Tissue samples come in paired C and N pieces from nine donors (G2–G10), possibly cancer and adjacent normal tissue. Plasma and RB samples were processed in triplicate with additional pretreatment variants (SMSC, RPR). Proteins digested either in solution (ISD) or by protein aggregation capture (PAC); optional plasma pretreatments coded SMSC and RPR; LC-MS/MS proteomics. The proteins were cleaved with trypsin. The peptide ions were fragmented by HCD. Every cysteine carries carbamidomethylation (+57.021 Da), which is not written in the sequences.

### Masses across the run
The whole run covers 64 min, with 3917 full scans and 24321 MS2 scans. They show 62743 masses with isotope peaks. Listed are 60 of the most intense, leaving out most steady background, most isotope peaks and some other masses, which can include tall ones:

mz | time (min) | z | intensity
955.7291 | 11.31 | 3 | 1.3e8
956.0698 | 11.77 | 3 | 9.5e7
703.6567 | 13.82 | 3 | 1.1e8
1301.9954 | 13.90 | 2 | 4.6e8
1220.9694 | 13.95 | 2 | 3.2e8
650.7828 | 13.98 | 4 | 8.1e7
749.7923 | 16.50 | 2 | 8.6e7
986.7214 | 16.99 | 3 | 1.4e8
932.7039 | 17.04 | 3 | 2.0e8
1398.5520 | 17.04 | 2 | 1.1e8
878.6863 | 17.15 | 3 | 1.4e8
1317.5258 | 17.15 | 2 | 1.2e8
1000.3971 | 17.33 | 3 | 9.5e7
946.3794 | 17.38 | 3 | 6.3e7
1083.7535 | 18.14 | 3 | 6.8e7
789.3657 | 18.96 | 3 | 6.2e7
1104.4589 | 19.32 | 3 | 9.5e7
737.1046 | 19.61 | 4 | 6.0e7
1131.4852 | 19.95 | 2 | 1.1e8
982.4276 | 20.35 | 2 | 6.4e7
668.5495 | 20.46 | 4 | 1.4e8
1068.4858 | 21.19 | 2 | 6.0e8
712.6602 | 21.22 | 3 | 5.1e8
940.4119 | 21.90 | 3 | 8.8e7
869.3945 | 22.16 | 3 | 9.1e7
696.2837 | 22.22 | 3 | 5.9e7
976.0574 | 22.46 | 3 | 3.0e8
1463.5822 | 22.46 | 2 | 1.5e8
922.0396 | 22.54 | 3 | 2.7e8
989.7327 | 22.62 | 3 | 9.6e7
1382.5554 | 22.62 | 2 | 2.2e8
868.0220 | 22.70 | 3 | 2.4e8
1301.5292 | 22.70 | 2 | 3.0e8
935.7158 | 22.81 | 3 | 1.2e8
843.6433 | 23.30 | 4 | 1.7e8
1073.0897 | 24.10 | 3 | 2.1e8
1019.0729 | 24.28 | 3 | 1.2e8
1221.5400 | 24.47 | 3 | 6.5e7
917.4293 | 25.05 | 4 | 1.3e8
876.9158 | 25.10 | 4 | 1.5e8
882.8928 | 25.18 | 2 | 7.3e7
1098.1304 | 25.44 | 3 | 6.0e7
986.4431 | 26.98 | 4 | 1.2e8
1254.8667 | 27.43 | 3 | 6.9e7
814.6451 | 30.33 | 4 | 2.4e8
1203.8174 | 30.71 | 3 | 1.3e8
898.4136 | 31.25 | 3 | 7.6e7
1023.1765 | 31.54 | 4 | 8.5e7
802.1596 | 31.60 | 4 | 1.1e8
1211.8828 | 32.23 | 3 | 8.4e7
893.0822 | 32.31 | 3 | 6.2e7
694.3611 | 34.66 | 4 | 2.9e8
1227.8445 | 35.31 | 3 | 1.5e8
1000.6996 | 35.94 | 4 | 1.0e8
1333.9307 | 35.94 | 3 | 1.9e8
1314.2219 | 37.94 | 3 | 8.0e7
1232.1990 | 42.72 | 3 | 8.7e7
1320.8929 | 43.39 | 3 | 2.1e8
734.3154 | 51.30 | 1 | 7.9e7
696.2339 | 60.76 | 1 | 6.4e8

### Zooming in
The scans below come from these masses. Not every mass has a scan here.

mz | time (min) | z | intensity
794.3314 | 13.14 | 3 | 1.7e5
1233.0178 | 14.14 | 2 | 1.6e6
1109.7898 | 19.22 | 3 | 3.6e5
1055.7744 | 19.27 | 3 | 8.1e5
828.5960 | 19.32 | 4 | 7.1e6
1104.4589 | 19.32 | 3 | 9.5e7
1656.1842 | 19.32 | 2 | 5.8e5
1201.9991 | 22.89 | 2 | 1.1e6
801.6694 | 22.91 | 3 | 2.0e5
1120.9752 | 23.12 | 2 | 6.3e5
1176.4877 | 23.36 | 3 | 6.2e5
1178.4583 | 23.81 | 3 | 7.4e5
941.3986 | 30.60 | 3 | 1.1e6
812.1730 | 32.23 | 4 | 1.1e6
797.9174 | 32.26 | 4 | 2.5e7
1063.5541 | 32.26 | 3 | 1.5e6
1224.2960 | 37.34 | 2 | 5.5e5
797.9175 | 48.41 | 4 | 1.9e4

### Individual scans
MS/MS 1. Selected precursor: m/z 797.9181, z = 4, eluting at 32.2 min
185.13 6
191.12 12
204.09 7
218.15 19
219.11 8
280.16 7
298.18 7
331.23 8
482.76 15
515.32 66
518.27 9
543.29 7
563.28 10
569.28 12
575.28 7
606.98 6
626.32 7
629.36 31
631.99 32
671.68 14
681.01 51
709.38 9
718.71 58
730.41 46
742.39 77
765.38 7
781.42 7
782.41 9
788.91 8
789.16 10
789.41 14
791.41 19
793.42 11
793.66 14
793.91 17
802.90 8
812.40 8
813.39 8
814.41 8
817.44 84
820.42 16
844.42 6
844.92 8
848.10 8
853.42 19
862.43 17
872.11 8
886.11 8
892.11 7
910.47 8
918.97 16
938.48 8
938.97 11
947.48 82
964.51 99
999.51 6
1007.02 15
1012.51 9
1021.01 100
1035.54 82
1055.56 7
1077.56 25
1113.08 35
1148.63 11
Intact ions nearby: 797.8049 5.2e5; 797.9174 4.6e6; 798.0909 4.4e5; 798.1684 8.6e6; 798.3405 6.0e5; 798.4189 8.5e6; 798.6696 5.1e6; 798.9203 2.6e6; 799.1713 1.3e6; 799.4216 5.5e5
Sequence: TGQKQLHYVGHSQGTTIGFIAFSTNPSLAK
Chance of being right: 0.99
Fragment ions:
185.13 6 internal-IA
191.12 12 internal-AF-CO
204.09 7 none
218.15 19 y2+
219.11 8 internal-AF
280.16 7 internal-PSL-H2O
298.18 7 internal-PSL
331.23 8 y3+
482.76 15 y9++
515.32 66 y5+
518.27 9 y10++
543.29 7 b5+
563.28 10 none
569.28 12 none
575.28 7 b16+++
606.98 6 none
626.32 7 none
629.36 31 y6+
631.99 32 b18+++
671.68 14 none
681.01 51 b19+++
709.38 9 none
718.71 58 b20+++
730.41 46 y7+
742.39 77 b21+++
765.38 7 none
781.42 7 none
782.41 9 none
788.91 8 none
789.16 10 none
789.41 14 none
791.41 19 b22+++
793.42 11 b7+
793.66 14 p-NH3++++
793.91 17 p-NH3++++ M+1
802.90 8 b15-H2O++
812.40 8 none
813.39 8 none
814.41 8 none
817.44 84 y8+
820.42 16 b23+++
844.42 6 none
844.92 8 none
848.10 8 none
853.42 19 b16-H2O++
862.43 17 b16++
872.11 8 none
886.11 8 none
892.11 7 b25+++
910.47 8 none
918.97 16 b17++
938.48 8 b8-H2O+
938.97 11 b18-NH3++
947.48 82 b18++
964.51 99 y9+
999.51 6 none
1007.02 15 none
1012.51 9 b19-NH3++
1021.01 100 b19++
1035.54 82 y10+
1055.56 7 b9+
1077.56 25 b20++
1113.08 35 b21++
1148.63 11 y11+

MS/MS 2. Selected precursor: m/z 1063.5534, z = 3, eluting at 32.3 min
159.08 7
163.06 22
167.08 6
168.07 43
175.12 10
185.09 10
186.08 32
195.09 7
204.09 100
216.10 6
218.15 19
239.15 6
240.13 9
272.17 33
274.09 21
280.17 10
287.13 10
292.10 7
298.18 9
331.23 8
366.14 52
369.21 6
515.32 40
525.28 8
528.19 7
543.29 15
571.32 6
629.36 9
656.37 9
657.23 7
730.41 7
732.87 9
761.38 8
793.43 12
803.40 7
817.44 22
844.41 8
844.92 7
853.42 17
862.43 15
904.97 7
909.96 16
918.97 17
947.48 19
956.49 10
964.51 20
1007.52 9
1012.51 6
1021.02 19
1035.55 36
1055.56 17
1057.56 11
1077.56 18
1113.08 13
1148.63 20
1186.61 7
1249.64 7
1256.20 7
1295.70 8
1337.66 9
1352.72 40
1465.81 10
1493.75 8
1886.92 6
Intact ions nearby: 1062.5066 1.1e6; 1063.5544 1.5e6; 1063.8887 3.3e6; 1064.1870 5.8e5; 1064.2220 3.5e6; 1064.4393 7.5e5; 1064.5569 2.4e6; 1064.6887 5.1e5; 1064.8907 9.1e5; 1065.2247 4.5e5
The same neutral mass as scan 1, at another charge and at about the same time. The peaks in common include that scan's y3+, y5+, y6+, y7+, y8+, y9+, y10+ and y11+.
Sequence: TGQKQLHYVGHSQGTTIGFIAFSTNPSLAK
Chance of being right: 0.99
Fragment ions:
159.08 7 b2+
163.06 22 none
167.08 6 internal-PS-H2O
168.07 43 none
175.12 10 none
185.09 10 internal-PS
186.08 32 none
195.09 7 internal-GH
204.09 100 none
216.10 6 internal-SQ
218.15 19 y2+
239.15 6 none
240.13 9 none
272.17 33 none
274.09 21 none
280.17 10 internal-PSL-H2O
287.13 10 b3+
292.10 7 none
298.18 9 internal-PSL
331.23 8 y3+
366.14 52 none
369.21 6 internal-PSLA
515.32 40 y5+
525.28 8 b5-H2O+
528.19 7 none
543.29 15 b5+
571.32 6 none
629.36 9 y6+
656.37 9 b6+
657.23 7 none
730.41 7 y7+
732.87 9 b13++
761.38 8 b14++
793.43 12 b7+
803.40 7 b15-NH3++
817.44 22 y8+
844.41 8 none
844.92 7 none
853.42 17 b16-H2O++
862.43 15 b16++
904.97 7 none
909.96 16 b17-H2O++
918.97 17 b17++
947.48 19 b18++
956.49 10 b8+
964.51 20 y9+
1007.52 9 none
1012.51 6 none
1021.02 19 b19++
1035.55 36 y10+
1055.56 17 b9+
1057.56 11 p-H2O+++
1077.56 18 b20++
1113.08 13 b21++
1148.63 20 y11+
1186.61 7 b22++
1249.64 7 b11+
1256.20 7 none
1295.70 8 y12+
1337.66 9 b25++
1352.72 40 y13+
1465.81 10 y14+
1493.75 8 none
1886.92 6 none

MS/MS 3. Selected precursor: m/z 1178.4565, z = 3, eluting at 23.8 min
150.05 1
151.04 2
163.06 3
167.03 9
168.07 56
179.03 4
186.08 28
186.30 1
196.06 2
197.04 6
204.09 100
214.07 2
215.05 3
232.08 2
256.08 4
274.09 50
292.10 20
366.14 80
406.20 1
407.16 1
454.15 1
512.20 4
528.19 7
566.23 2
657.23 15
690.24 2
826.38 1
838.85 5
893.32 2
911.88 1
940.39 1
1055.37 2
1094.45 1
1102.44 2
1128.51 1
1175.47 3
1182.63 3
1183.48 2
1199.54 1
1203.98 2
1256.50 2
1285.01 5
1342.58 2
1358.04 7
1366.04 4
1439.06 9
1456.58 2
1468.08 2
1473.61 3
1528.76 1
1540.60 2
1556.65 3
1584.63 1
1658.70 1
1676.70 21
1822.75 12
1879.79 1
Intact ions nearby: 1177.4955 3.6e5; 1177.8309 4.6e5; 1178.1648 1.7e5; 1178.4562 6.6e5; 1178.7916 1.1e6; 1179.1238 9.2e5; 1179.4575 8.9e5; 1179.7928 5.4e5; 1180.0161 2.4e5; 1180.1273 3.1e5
Sequence: CN[Glycan:HexNAc4Hex5Fuc1NeuAc1]ASSQFLCSSGR
Chance of being right: 0.90
Fragment ions:
150.05 1 none
151.04 2 none
163.06 3 none
167.03 9 none
168.07 56 HexNAc-2H2O
179.03 4 none
186.08 28 HexNAc-H2O
186.30 1 none
196.06 2 none
197.04 6 none
204.09 100 HexNAc
214.07 2 none
215.05 3 none
232.08 2 none
256.08 4 none
274.09 50 NeuAc-H2O
292.10 20 NeuAc
366.14 80 HexHexNAc
406.20 1 y4+
407.16 1 none
454.15 1 none
512.20 4 HexHexNAcFuc
528.19 7 Hex2HexNAc
566.23 2 y5+
657.23 15 HexHexNAcNeuAc
690.24 2 none
826.38 1 y7+
838.85 5 Y1++
893.32 2 none
911.88 1 Y1+Fuc++
940.39 1 Y2++
1055.37 2 none
1094.45 1 none
1102.44 2 Y4++
1128.51 1 y10+
1175.47 3 none
1182.63 3 none
1183.48 2 Y5++
1199.54 1 y11+
1203.98 2 none
1256.50 2 none
1285.01 5 none
1342.58 2 none
1358.04 7 none
1366.04 4 none
1439.06 9 none
1456.58 2 none
1468.08 2 none
1473.61 3 Y0+
1528.76 1 none
1540.60 2 none
1556.65 3 none
1584.63 1 none
1658.70 1 none
1676.70 21 Y1+
1822.75 12 Y1+Fuc+
1879.79 1 Y2+

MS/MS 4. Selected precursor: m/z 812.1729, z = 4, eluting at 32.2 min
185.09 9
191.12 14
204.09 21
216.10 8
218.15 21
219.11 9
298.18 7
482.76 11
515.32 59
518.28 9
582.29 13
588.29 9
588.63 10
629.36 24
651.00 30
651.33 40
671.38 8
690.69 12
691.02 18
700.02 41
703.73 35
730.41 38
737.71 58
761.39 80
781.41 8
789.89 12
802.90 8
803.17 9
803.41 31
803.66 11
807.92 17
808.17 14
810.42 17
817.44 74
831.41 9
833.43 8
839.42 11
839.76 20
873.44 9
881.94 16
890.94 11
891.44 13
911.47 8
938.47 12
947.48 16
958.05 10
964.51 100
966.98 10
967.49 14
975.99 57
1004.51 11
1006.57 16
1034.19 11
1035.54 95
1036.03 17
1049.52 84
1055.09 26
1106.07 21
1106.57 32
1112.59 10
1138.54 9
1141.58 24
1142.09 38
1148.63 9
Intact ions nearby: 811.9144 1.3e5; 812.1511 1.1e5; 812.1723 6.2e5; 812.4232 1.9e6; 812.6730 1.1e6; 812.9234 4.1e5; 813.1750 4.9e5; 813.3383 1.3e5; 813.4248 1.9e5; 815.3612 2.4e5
Sequence: QSLTPVPSGPGPSLPEPHGVYLRM[Oxidation]FPGEVAL
Chance of being right: 0.60
Fragment ions:
185.09 9 none
191.12 14 none
204.09 21 none
216.10 8 b2+
218.15 21 none
219.11 9 none
298.18 7 internal-TPV
482.76 11 none
515.32 59 none
518.28 9 y9++
582.29 13 none
588.29 9 none
588.63 10 none
629.36 24 none
651.00 30 none
651.33 40 none
671.38 8 none
690.69 12 none
691.02 18 none
700.02 41 none
703.73 35 none
730.41 38 none
737.71 58 none
761.39 80 y21+++
781.41 8 none
789.89 12 none
802.90 8 none
803.17 9 none
803.41 31 none
803.66 11 none
807.92 17 p-NH3++++
808.17 14 p-NH3++++ M+1
810.42 17 none
817.44 74 none
831.41 9 none
833.43 8 none
839.42 11 none
839.76 20 none
873.44 9 none
881.94 16 none
890.94 11 none
891.44 13 none
911.47 8 none
938.47 12 none
947.48 16 b10-NH3+
958.05 10 none
964.51 100 b10+
966.98 10 none
967.49 14 none
975.99 57 none
1004.51 11 b11-NH3+
1006.57 16 none
1034.19 11 none
1035.54 95 y9+
1036.03 17 none
1049.52 84 b21++
1055.09 26 none
1106.07 21 b22++
1106.57 32 b22++ M+1
1112.59 10 none
1138.54 9 none
1141.58 24 y21++
1142.09 38 y21++ M+1
1148.63 9 y10+

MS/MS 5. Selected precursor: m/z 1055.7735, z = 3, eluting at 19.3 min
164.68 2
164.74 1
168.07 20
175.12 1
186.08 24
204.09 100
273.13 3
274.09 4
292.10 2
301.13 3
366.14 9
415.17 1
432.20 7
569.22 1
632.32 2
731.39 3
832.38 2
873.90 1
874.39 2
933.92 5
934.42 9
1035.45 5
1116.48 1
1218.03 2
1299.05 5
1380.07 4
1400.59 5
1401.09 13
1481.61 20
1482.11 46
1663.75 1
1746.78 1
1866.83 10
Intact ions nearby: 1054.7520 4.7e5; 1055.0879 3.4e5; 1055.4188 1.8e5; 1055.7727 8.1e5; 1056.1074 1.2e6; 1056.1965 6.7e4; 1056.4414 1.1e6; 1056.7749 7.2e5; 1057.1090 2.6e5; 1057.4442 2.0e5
Sequence: HYTNSSQDVTVPCR plus an N-glycan near 1502 Da; its composition is open
Chance of being right: 0.90
Fragment ions:
164.68 2 none
164.74 1 none
168.07 20 HexNAc-2H2O
175.12 1 y1+
186.08 24 HexNAc-H2O
204.09 100 HexNAc
273.13 3 a2+
274.09 4 none
292.10 2 none
301.13 3 b2+
366.14 9 HexHexNAc
415.17 1 y3-NH3+
432.20 7 y3+
569.22 1 none
632.32 2 y5+
731.39 3 y6+
832.38 2 Y0++
873.90 1 none
874.39 2 none
933.92 5 Y1++
934.42 9 Y1++ M+1
1035.45 5 Y2++
1116.48 1 Y3++
1218.03 2 none
1299.05 5 none
1380.07 4 none
1400.59 5 none
1401.09 13 none
1481.61 20 none
1482.11 46 none
1663.75 1 Y0+
1746.78 1 none
1866.83 10 Y1+

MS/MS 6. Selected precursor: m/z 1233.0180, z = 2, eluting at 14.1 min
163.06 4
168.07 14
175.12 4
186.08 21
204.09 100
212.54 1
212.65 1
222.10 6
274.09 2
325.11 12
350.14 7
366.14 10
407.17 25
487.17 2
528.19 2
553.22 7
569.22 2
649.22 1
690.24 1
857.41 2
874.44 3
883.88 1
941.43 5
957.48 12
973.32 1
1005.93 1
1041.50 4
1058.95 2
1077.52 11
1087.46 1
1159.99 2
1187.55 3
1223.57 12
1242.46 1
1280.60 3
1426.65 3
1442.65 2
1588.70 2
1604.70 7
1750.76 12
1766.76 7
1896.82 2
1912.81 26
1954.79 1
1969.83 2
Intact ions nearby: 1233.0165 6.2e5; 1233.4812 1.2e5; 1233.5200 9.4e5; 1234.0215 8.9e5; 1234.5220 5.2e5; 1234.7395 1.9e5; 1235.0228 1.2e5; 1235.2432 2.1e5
Sequence: no peptide assigned

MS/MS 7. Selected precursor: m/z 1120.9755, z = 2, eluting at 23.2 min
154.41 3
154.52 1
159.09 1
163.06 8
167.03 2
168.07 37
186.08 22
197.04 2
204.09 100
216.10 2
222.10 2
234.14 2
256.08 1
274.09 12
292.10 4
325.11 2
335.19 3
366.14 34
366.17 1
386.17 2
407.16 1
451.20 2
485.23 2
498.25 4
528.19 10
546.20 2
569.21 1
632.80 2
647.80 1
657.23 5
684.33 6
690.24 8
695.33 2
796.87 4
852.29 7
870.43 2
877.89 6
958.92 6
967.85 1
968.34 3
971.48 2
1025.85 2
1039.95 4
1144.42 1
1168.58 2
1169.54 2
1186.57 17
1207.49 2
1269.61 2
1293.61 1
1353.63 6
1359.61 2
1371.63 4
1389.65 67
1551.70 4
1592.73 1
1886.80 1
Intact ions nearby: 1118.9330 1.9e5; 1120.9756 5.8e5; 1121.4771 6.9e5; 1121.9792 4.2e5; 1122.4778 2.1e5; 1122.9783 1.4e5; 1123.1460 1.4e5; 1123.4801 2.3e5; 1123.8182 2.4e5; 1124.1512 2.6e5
Sequence: NTTSVWYTSK carrying about 1054 Da of N-glycan of unsettled composition
Chance of being right: 0.90
Fragment ions:
154.41 3 none
154.52 1 none
159.09 1 immonium W
163.06 8 none
167.03 2 none
168.07 37 HexNAc-2H2O
186.08 22 HexNAc-H2O
197.04 2 none
204.09 100 HexNAc
216.10 2 b2+
222.10 2 none
234.14 2 y2+
256.08 1 none
274.09 12 none
292.10 4 none
325.11 2 none
335.19 3 y3+
366.14 34 HexHexNAc
366.17 1 none
386.17 2 b4-H2O+
407.16 1 none
451.20 2 internal-WYT
485.23 2 b5-H2O+
498.25 4 y4+
528.19 10 Hex2HexNAc
546.20 2 none
569.21 1 none
632.80 2 none
647.80 1 none
657.23 5 none
684.33 6 y5+
690.24 8 none
695.33 2 Y1++
796.87 4 Y2++
852.29 7 none
870.43 2 y7+
877.89 6 Y3++
958.92 6 Y4++
967.85 1 none
968.34 3 none
971.48 2 y8+
1025.85 2 none
1039.95 4 Y5++
1144.42 1 none
1168.58 2 none
1169.54 2 none
1186.57 17 Y0+
1207.49 2 none
1269.61 2 none
1293.61 1 none
1353.63 6 none
1359.61 2 none
1371.63 4 none
1389.65 67 Y1+
1551.70 4 none
1592.73 1 Y2+
1886.80 1 none

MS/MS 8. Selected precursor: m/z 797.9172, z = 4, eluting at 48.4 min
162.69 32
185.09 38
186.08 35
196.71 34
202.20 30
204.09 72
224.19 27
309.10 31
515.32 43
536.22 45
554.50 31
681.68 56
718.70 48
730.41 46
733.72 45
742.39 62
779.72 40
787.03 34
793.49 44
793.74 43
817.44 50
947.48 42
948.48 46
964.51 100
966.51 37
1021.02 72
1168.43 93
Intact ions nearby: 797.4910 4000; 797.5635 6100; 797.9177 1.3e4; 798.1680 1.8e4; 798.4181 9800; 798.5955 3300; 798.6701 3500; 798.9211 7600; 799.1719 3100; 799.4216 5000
Same neutral mass as scan 2, at another charge, but 16 min later. Recurring here: that scan's b18++, b19++, y5+, y7+, y8+ and y9+.
Sequence: TGQKQLHYVGHSQGTTIGFIAFSTNPSLAK
Chance of being right: 0.60
Fragment ions:
162.69 32 none
185.09 38 none
186.08 35 none
196.71 34 none
202.20 30 none
204.09 72 none
224.19 27 none
309.10 31 none
515.32 43 y5+
536.22 45 none
554.50 31 none
681.68 56 none
718.70 48 b20+++
730.41 46 y7+
733.72 45 none
742.39 62 b21+++
779.72 40 none
787.03 34 none
793.49 44 none
793.74 43 none
817.44 50 y8+
947.48 42 b18++
948.48 46 none
964.51 100 y9+
966.51 37 none
1021.02 72 b19++
1168.43 93 none

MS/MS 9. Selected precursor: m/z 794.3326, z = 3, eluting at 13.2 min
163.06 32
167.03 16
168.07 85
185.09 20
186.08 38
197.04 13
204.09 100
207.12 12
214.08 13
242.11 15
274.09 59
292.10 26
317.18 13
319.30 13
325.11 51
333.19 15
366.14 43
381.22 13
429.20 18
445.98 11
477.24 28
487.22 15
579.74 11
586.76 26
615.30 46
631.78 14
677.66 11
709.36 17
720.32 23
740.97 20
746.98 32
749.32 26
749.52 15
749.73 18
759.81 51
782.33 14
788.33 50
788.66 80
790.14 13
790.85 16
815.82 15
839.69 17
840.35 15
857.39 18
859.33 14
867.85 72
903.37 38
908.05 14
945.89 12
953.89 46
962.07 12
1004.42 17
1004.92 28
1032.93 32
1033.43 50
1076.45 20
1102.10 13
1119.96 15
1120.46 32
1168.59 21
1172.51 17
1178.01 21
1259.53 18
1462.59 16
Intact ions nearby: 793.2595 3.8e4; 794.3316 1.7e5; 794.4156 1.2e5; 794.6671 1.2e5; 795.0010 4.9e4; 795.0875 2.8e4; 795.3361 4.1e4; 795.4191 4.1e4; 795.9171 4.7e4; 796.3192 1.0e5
Sequence: AASSGTTASEGSSDGSGNHNEGSTGR
Chance of being right: 0.99
Fragment ions:
163.06 32 none
167.03 16 none
168.07 85 none
185.09 20 none
186.08 38 none
197.04 13 none
204.09 100 none
207.12 12 none
214.08 13 none
242.11 15 none
274.09 59 none
292.10 26 none
317.18 13 none
319.30 13 none
325.11 51 none
333.19 15 y3+
366.14 43 none
381.22 13 none
429.20 18 y8++
445.98 11 none
477.24 28 y5+
487.22 15 none
579.74 11 none
586.76 26 y12++
615.30 46 none
631.78 14 none
677.66 11 none
709.36 17 none
720.32 23 y7+
740.97 20 none
746.98 32 y24+++
749.32 26 none
749.52 15 none
749.73 18 none
759.81 51 y16++
782.33 14 none
788.33 50 p-H2O+++
788.66 80 p-NH3+++
790.14 13 none
790.85 16 none
815.82 15 y17-NH3++
839.69 17 none
840.35 15 y8-NH3+
857.39 18 y8+
859.33 14 y18-NH3++
867.85 72 y18++
903.37 38 y19++
908.05 14 none
945.89 12 none
953.89 46 y20++
962.07 12 none
1004.42 17 y21++
1004.92 28 y21++ M+1
1032.93 32 y22++
1033.43 50 y22++ M+1
1076.45 20 y23++
1102.10 13 none
1119.96 15 y24++
1120.46 32 y24++ M+1
1168.59 21 none
1172.51 17 y12+
1178.01 21 none
1259.53 18 none
1462.59 16 none

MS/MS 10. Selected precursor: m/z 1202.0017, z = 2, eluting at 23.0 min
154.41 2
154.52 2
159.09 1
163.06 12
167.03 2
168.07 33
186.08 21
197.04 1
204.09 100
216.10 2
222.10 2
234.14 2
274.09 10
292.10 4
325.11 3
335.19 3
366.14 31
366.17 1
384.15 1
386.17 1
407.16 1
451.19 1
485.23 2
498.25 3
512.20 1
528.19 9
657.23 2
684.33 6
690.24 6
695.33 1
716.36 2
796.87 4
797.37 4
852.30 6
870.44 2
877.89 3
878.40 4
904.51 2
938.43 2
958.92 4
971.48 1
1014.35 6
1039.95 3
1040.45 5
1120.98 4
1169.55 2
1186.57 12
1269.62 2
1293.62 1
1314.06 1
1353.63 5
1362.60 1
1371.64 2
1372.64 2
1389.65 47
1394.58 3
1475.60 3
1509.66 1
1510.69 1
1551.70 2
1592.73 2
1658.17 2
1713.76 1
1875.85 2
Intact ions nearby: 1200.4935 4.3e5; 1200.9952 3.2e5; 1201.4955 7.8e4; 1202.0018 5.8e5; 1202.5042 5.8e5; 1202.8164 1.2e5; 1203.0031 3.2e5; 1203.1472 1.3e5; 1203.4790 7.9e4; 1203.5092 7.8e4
Sequence: NTTSVWYTSK, glycosylated (about 1216 Da of glycan, composition uncertain)
Chance of being right: 0.90
Fragment ions:
154.41 2 none
154.52 2 none
159.09 1 immonium W
163.06 12 none
167.03 2 none
168.07 33 HexNAc-2H2O
186.08 21 HexNAc-H2O
197.04 1 none
204.09 100 HexNAc
216.10 2 b2+
222.10 2 none
234.14 2 y2+
274.09 10 none
292.10 4 none
325.11 3 none
335.19 3 y3+
366.14 31 HexHexNAc
366.17 1 none
384.15 1 none
386.17 1 b4-H2O+
407.16 1 none
451.19 1 internal-WYT
485.23 2 b5-H2O+
498.25 3 y4+
512.20 1 none
528.19 9 Hex2HexNAc
657.23 2 none
684.33 6 y5+
690.24 6 none
695.33 1 Y1++
716.36 2 none
796.87 4 Y2++
797.37 4 Y2++ M+1
852.30 6 none
870.44 2 y7+
877.89 3 Y3++
878.40 4 Y3++ M+1
904.51 2 none
938.43 2 none
958.92 4 Y4++
971.48 1 y8+
1014.35 6 none
1039.95 3 Y5++
1040.45 5 Y5++ M+1
1120.98 4 none
1169.55 2 none
1186.57 12 Y0+
1269.62 2 none
1293.62 1 none
1314.06 1 none
1353.63 5 none
1362.60 1 none
1371.64 2 none
1372.64 2 none
1389.65 47 Y1+
1394.58 3 none
1475.60 3 none
1509.66 1 none
1510.69 1 none
1551.70 2 none
1592.73 2 Y2+
1658.17 2 none
1713.76 1 none
1875.85 2 none

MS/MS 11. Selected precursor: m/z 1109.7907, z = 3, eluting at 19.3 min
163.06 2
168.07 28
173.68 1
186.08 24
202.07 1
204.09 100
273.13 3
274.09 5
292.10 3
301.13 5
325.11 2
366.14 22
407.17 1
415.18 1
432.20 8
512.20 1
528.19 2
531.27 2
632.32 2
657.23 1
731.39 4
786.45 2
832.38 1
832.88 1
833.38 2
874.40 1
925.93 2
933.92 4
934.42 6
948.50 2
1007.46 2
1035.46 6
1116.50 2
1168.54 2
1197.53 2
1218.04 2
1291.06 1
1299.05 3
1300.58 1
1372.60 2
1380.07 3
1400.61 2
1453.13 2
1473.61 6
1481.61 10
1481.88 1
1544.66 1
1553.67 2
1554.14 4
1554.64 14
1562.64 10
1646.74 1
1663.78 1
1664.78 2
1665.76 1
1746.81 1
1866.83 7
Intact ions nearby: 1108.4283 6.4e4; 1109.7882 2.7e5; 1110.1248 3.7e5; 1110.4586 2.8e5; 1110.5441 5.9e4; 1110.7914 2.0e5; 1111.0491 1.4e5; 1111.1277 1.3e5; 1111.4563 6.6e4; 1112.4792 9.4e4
Sequence: HYTNSSQDVTVPCR carrying about 1664 Da of N-glycan of unsettled composition
Chance of being right: 0.90
Fragment ions:
163.06 2 none
168.07 28 HexNAc-2H2O
173.68 1 none
186.08 24 HexNAc-H2O
202.07 1 none
204.09 100 HexNAc
273.13 3 a2+
274.09 5 none
292.10 3 none
301.13 5 b2+
325.11 2 none
366.14 22 HexHexNAc
407.17 1 none
415.18 1 y3-NH3+
432.20 8 y3+
512.20 1 none
528.19 2 Hex2HexNAc
531.27 2 y4+
632.32 2 y5+
657.23 1 none
731.39 4 y6+
786.45 2 none
832.38 1 Y0++
832.88 1 Y0++ M+1
833.38 2 Y0++ M+2
874.40 1 none
925.93 2 none
933.92 4 Y1++
934.42 6 Y1++ M+1
948.50 2 none
1007.46 2 none
1035.46 6 Y2++
1116.50 2 Y3++
1168.54 2 none
1197.53 2 Y4++
1218.04 2 none
1291.06 1 none
1299.05 3 none
1300.58 1 none
1372.60 2 none
1380.07 3 none
1400.61 2 none
1453.13 2 none
1473.61 6 none
1481.61 10 none
1481.88 1 none
1544.66 1 none
1553.67 2 none
1554.14 4 none
1554.64 14 none
1562.64 10 none
1646.74 1 none
1663.78 1 none
1664.78 2 none
1665.76 1 none
1746.81 1 none
1866.83 7 Y1+

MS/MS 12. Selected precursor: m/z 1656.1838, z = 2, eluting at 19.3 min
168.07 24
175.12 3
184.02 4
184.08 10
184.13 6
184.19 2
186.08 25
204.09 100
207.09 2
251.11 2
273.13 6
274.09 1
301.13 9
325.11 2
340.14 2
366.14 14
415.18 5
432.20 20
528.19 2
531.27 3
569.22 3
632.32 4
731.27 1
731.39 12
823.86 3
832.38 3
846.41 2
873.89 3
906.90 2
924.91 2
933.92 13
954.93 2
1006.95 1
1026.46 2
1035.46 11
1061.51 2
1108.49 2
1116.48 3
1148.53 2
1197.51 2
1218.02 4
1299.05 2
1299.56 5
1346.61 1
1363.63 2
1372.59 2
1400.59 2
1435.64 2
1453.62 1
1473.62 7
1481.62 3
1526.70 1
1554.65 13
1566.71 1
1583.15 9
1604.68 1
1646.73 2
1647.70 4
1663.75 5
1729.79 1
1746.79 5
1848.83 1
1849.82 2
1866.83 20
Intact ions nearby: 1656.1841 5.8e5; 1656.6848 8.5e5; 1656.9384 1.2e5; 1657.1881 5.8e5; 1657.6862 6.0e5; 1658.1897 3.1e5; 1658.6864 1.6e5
Sequence: HYTNSSQDVTVPCR plus an N-glycan near 1648 Da; its composition is open
Chance of being right: 0.90
Fragment ions:
168.07 24 HexNAc-2H2O
175.12 3 y1+
184.02 4 none
184.08 10 none
184.13 6 none
184.19 2 none
186.08 25 HexNAc-H2O
204.09 100 HexNAc
207.09 2 none
251.11 2 none
273.13 6 a2+
274.09 1 none
301.13 9 b2+
325.11 2 none
340.14 2 none
366.14 14 HexHexNAc
415.18 5 y3-NH3+
432.20 20 y3+
528.19 2 Hex2HexNAc
531.27 3 y4+
569.22 3 none
632.32 4 y5+
731.27 1 none
731.39 12 y6+
823.86 3 none
832.38 3 Y0++
846.41 2 y7+
873.89 3 none
906.90 2 none
924.91 2 none
933.92 13 Y1++
954.93 2 none
1006.95 1 Y1+Fuc++
1026.46 2 none
1035.46 11 Y2++
1061.51 2 y9+
1108.49 2 Y2+Fuc++
1116.48 3 none
1148.53 2 y10+
1197.51 2 Y4++
1218.02 4 none
1299.05 2 none
1299.56 5 none
1346.61 1 y12-NH3+
1363.63 2 y12+
1372.59 2 none
1400.59 2 none
1435.64 2 none
1453.62 1 none
1473.62 7 none
1481.62 3 none
1526.70 1 y13+
1554.65 13 none
1566.71 1 none
1583.15 9 none
1604.68 1 none
1646.73 2 none
1647.70 4 none
1663.75 5 Y0+
1729.79 1 none
1746.79 5 none
1848.83 1 none
1849.82 2 none
1866.83 20 Y1+

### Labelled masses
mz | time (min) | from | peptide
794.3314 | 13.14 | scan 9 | AASSGTTASEGSSDGSGNHNEGSTGR
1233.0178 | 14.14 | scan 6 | unknown
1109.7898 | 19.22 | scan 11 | HYTNSSQDVTVPCR with an N-glycan of about 1664 Da, composition not settled
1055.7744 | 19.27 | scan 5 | HYTNSSQDVTVPCR carrying about 1502 Da of N-glycan of unsettled composition
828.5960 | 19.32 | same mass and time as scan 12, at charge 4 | HYTNSSQDVTVPCR plus an N-glycan near 1648 Da; its composition is open
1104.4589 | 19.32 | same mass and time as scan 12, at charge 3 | HYTNSSQDVTVPCR with an N-glycan of about 1648 Da, composition not settled
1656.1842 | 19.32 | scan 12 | HYTNSSQDVTVPCR, glycosylated (about 1648 Da of glycan, composition uncertain)
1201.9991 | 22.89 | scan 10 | NTTSVWYTSK with an N-glycan of about 1216 Da, composition not settled
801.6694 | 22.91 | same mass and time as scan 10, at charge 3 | NTTSVWYTSK, glycosylated (about 1216 Da of glycan, composition uncertain)
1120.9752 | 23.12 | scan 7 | NTTSVWYTSK, glycosylated (about 1054 Da of glycan, composition uncertain)
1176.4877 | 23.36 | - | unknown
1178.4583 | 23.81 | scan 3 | CN[Glycan:HexNAc4Hex5Fuc1NeuAc1]ASSQFLCSSGR
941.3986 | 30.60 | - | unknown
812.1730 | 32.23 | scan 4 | QSLTPVPSGPGPSLPEPHGVYLRM[Oxidation]FPGEVAL (uncertain)
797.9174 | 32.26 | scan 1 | TGQKQLHYVGHSQGTTIGFIAFSTNPSLAK
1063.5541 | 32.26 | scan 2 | TGQKQLHYVGHSQGTTIGFIAFSTNPSLAK
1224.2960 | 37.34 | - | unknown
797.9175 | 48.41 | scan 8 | TGQKQLHYVGHSQGTTIGFIAFSTNPSLAK (uncertain)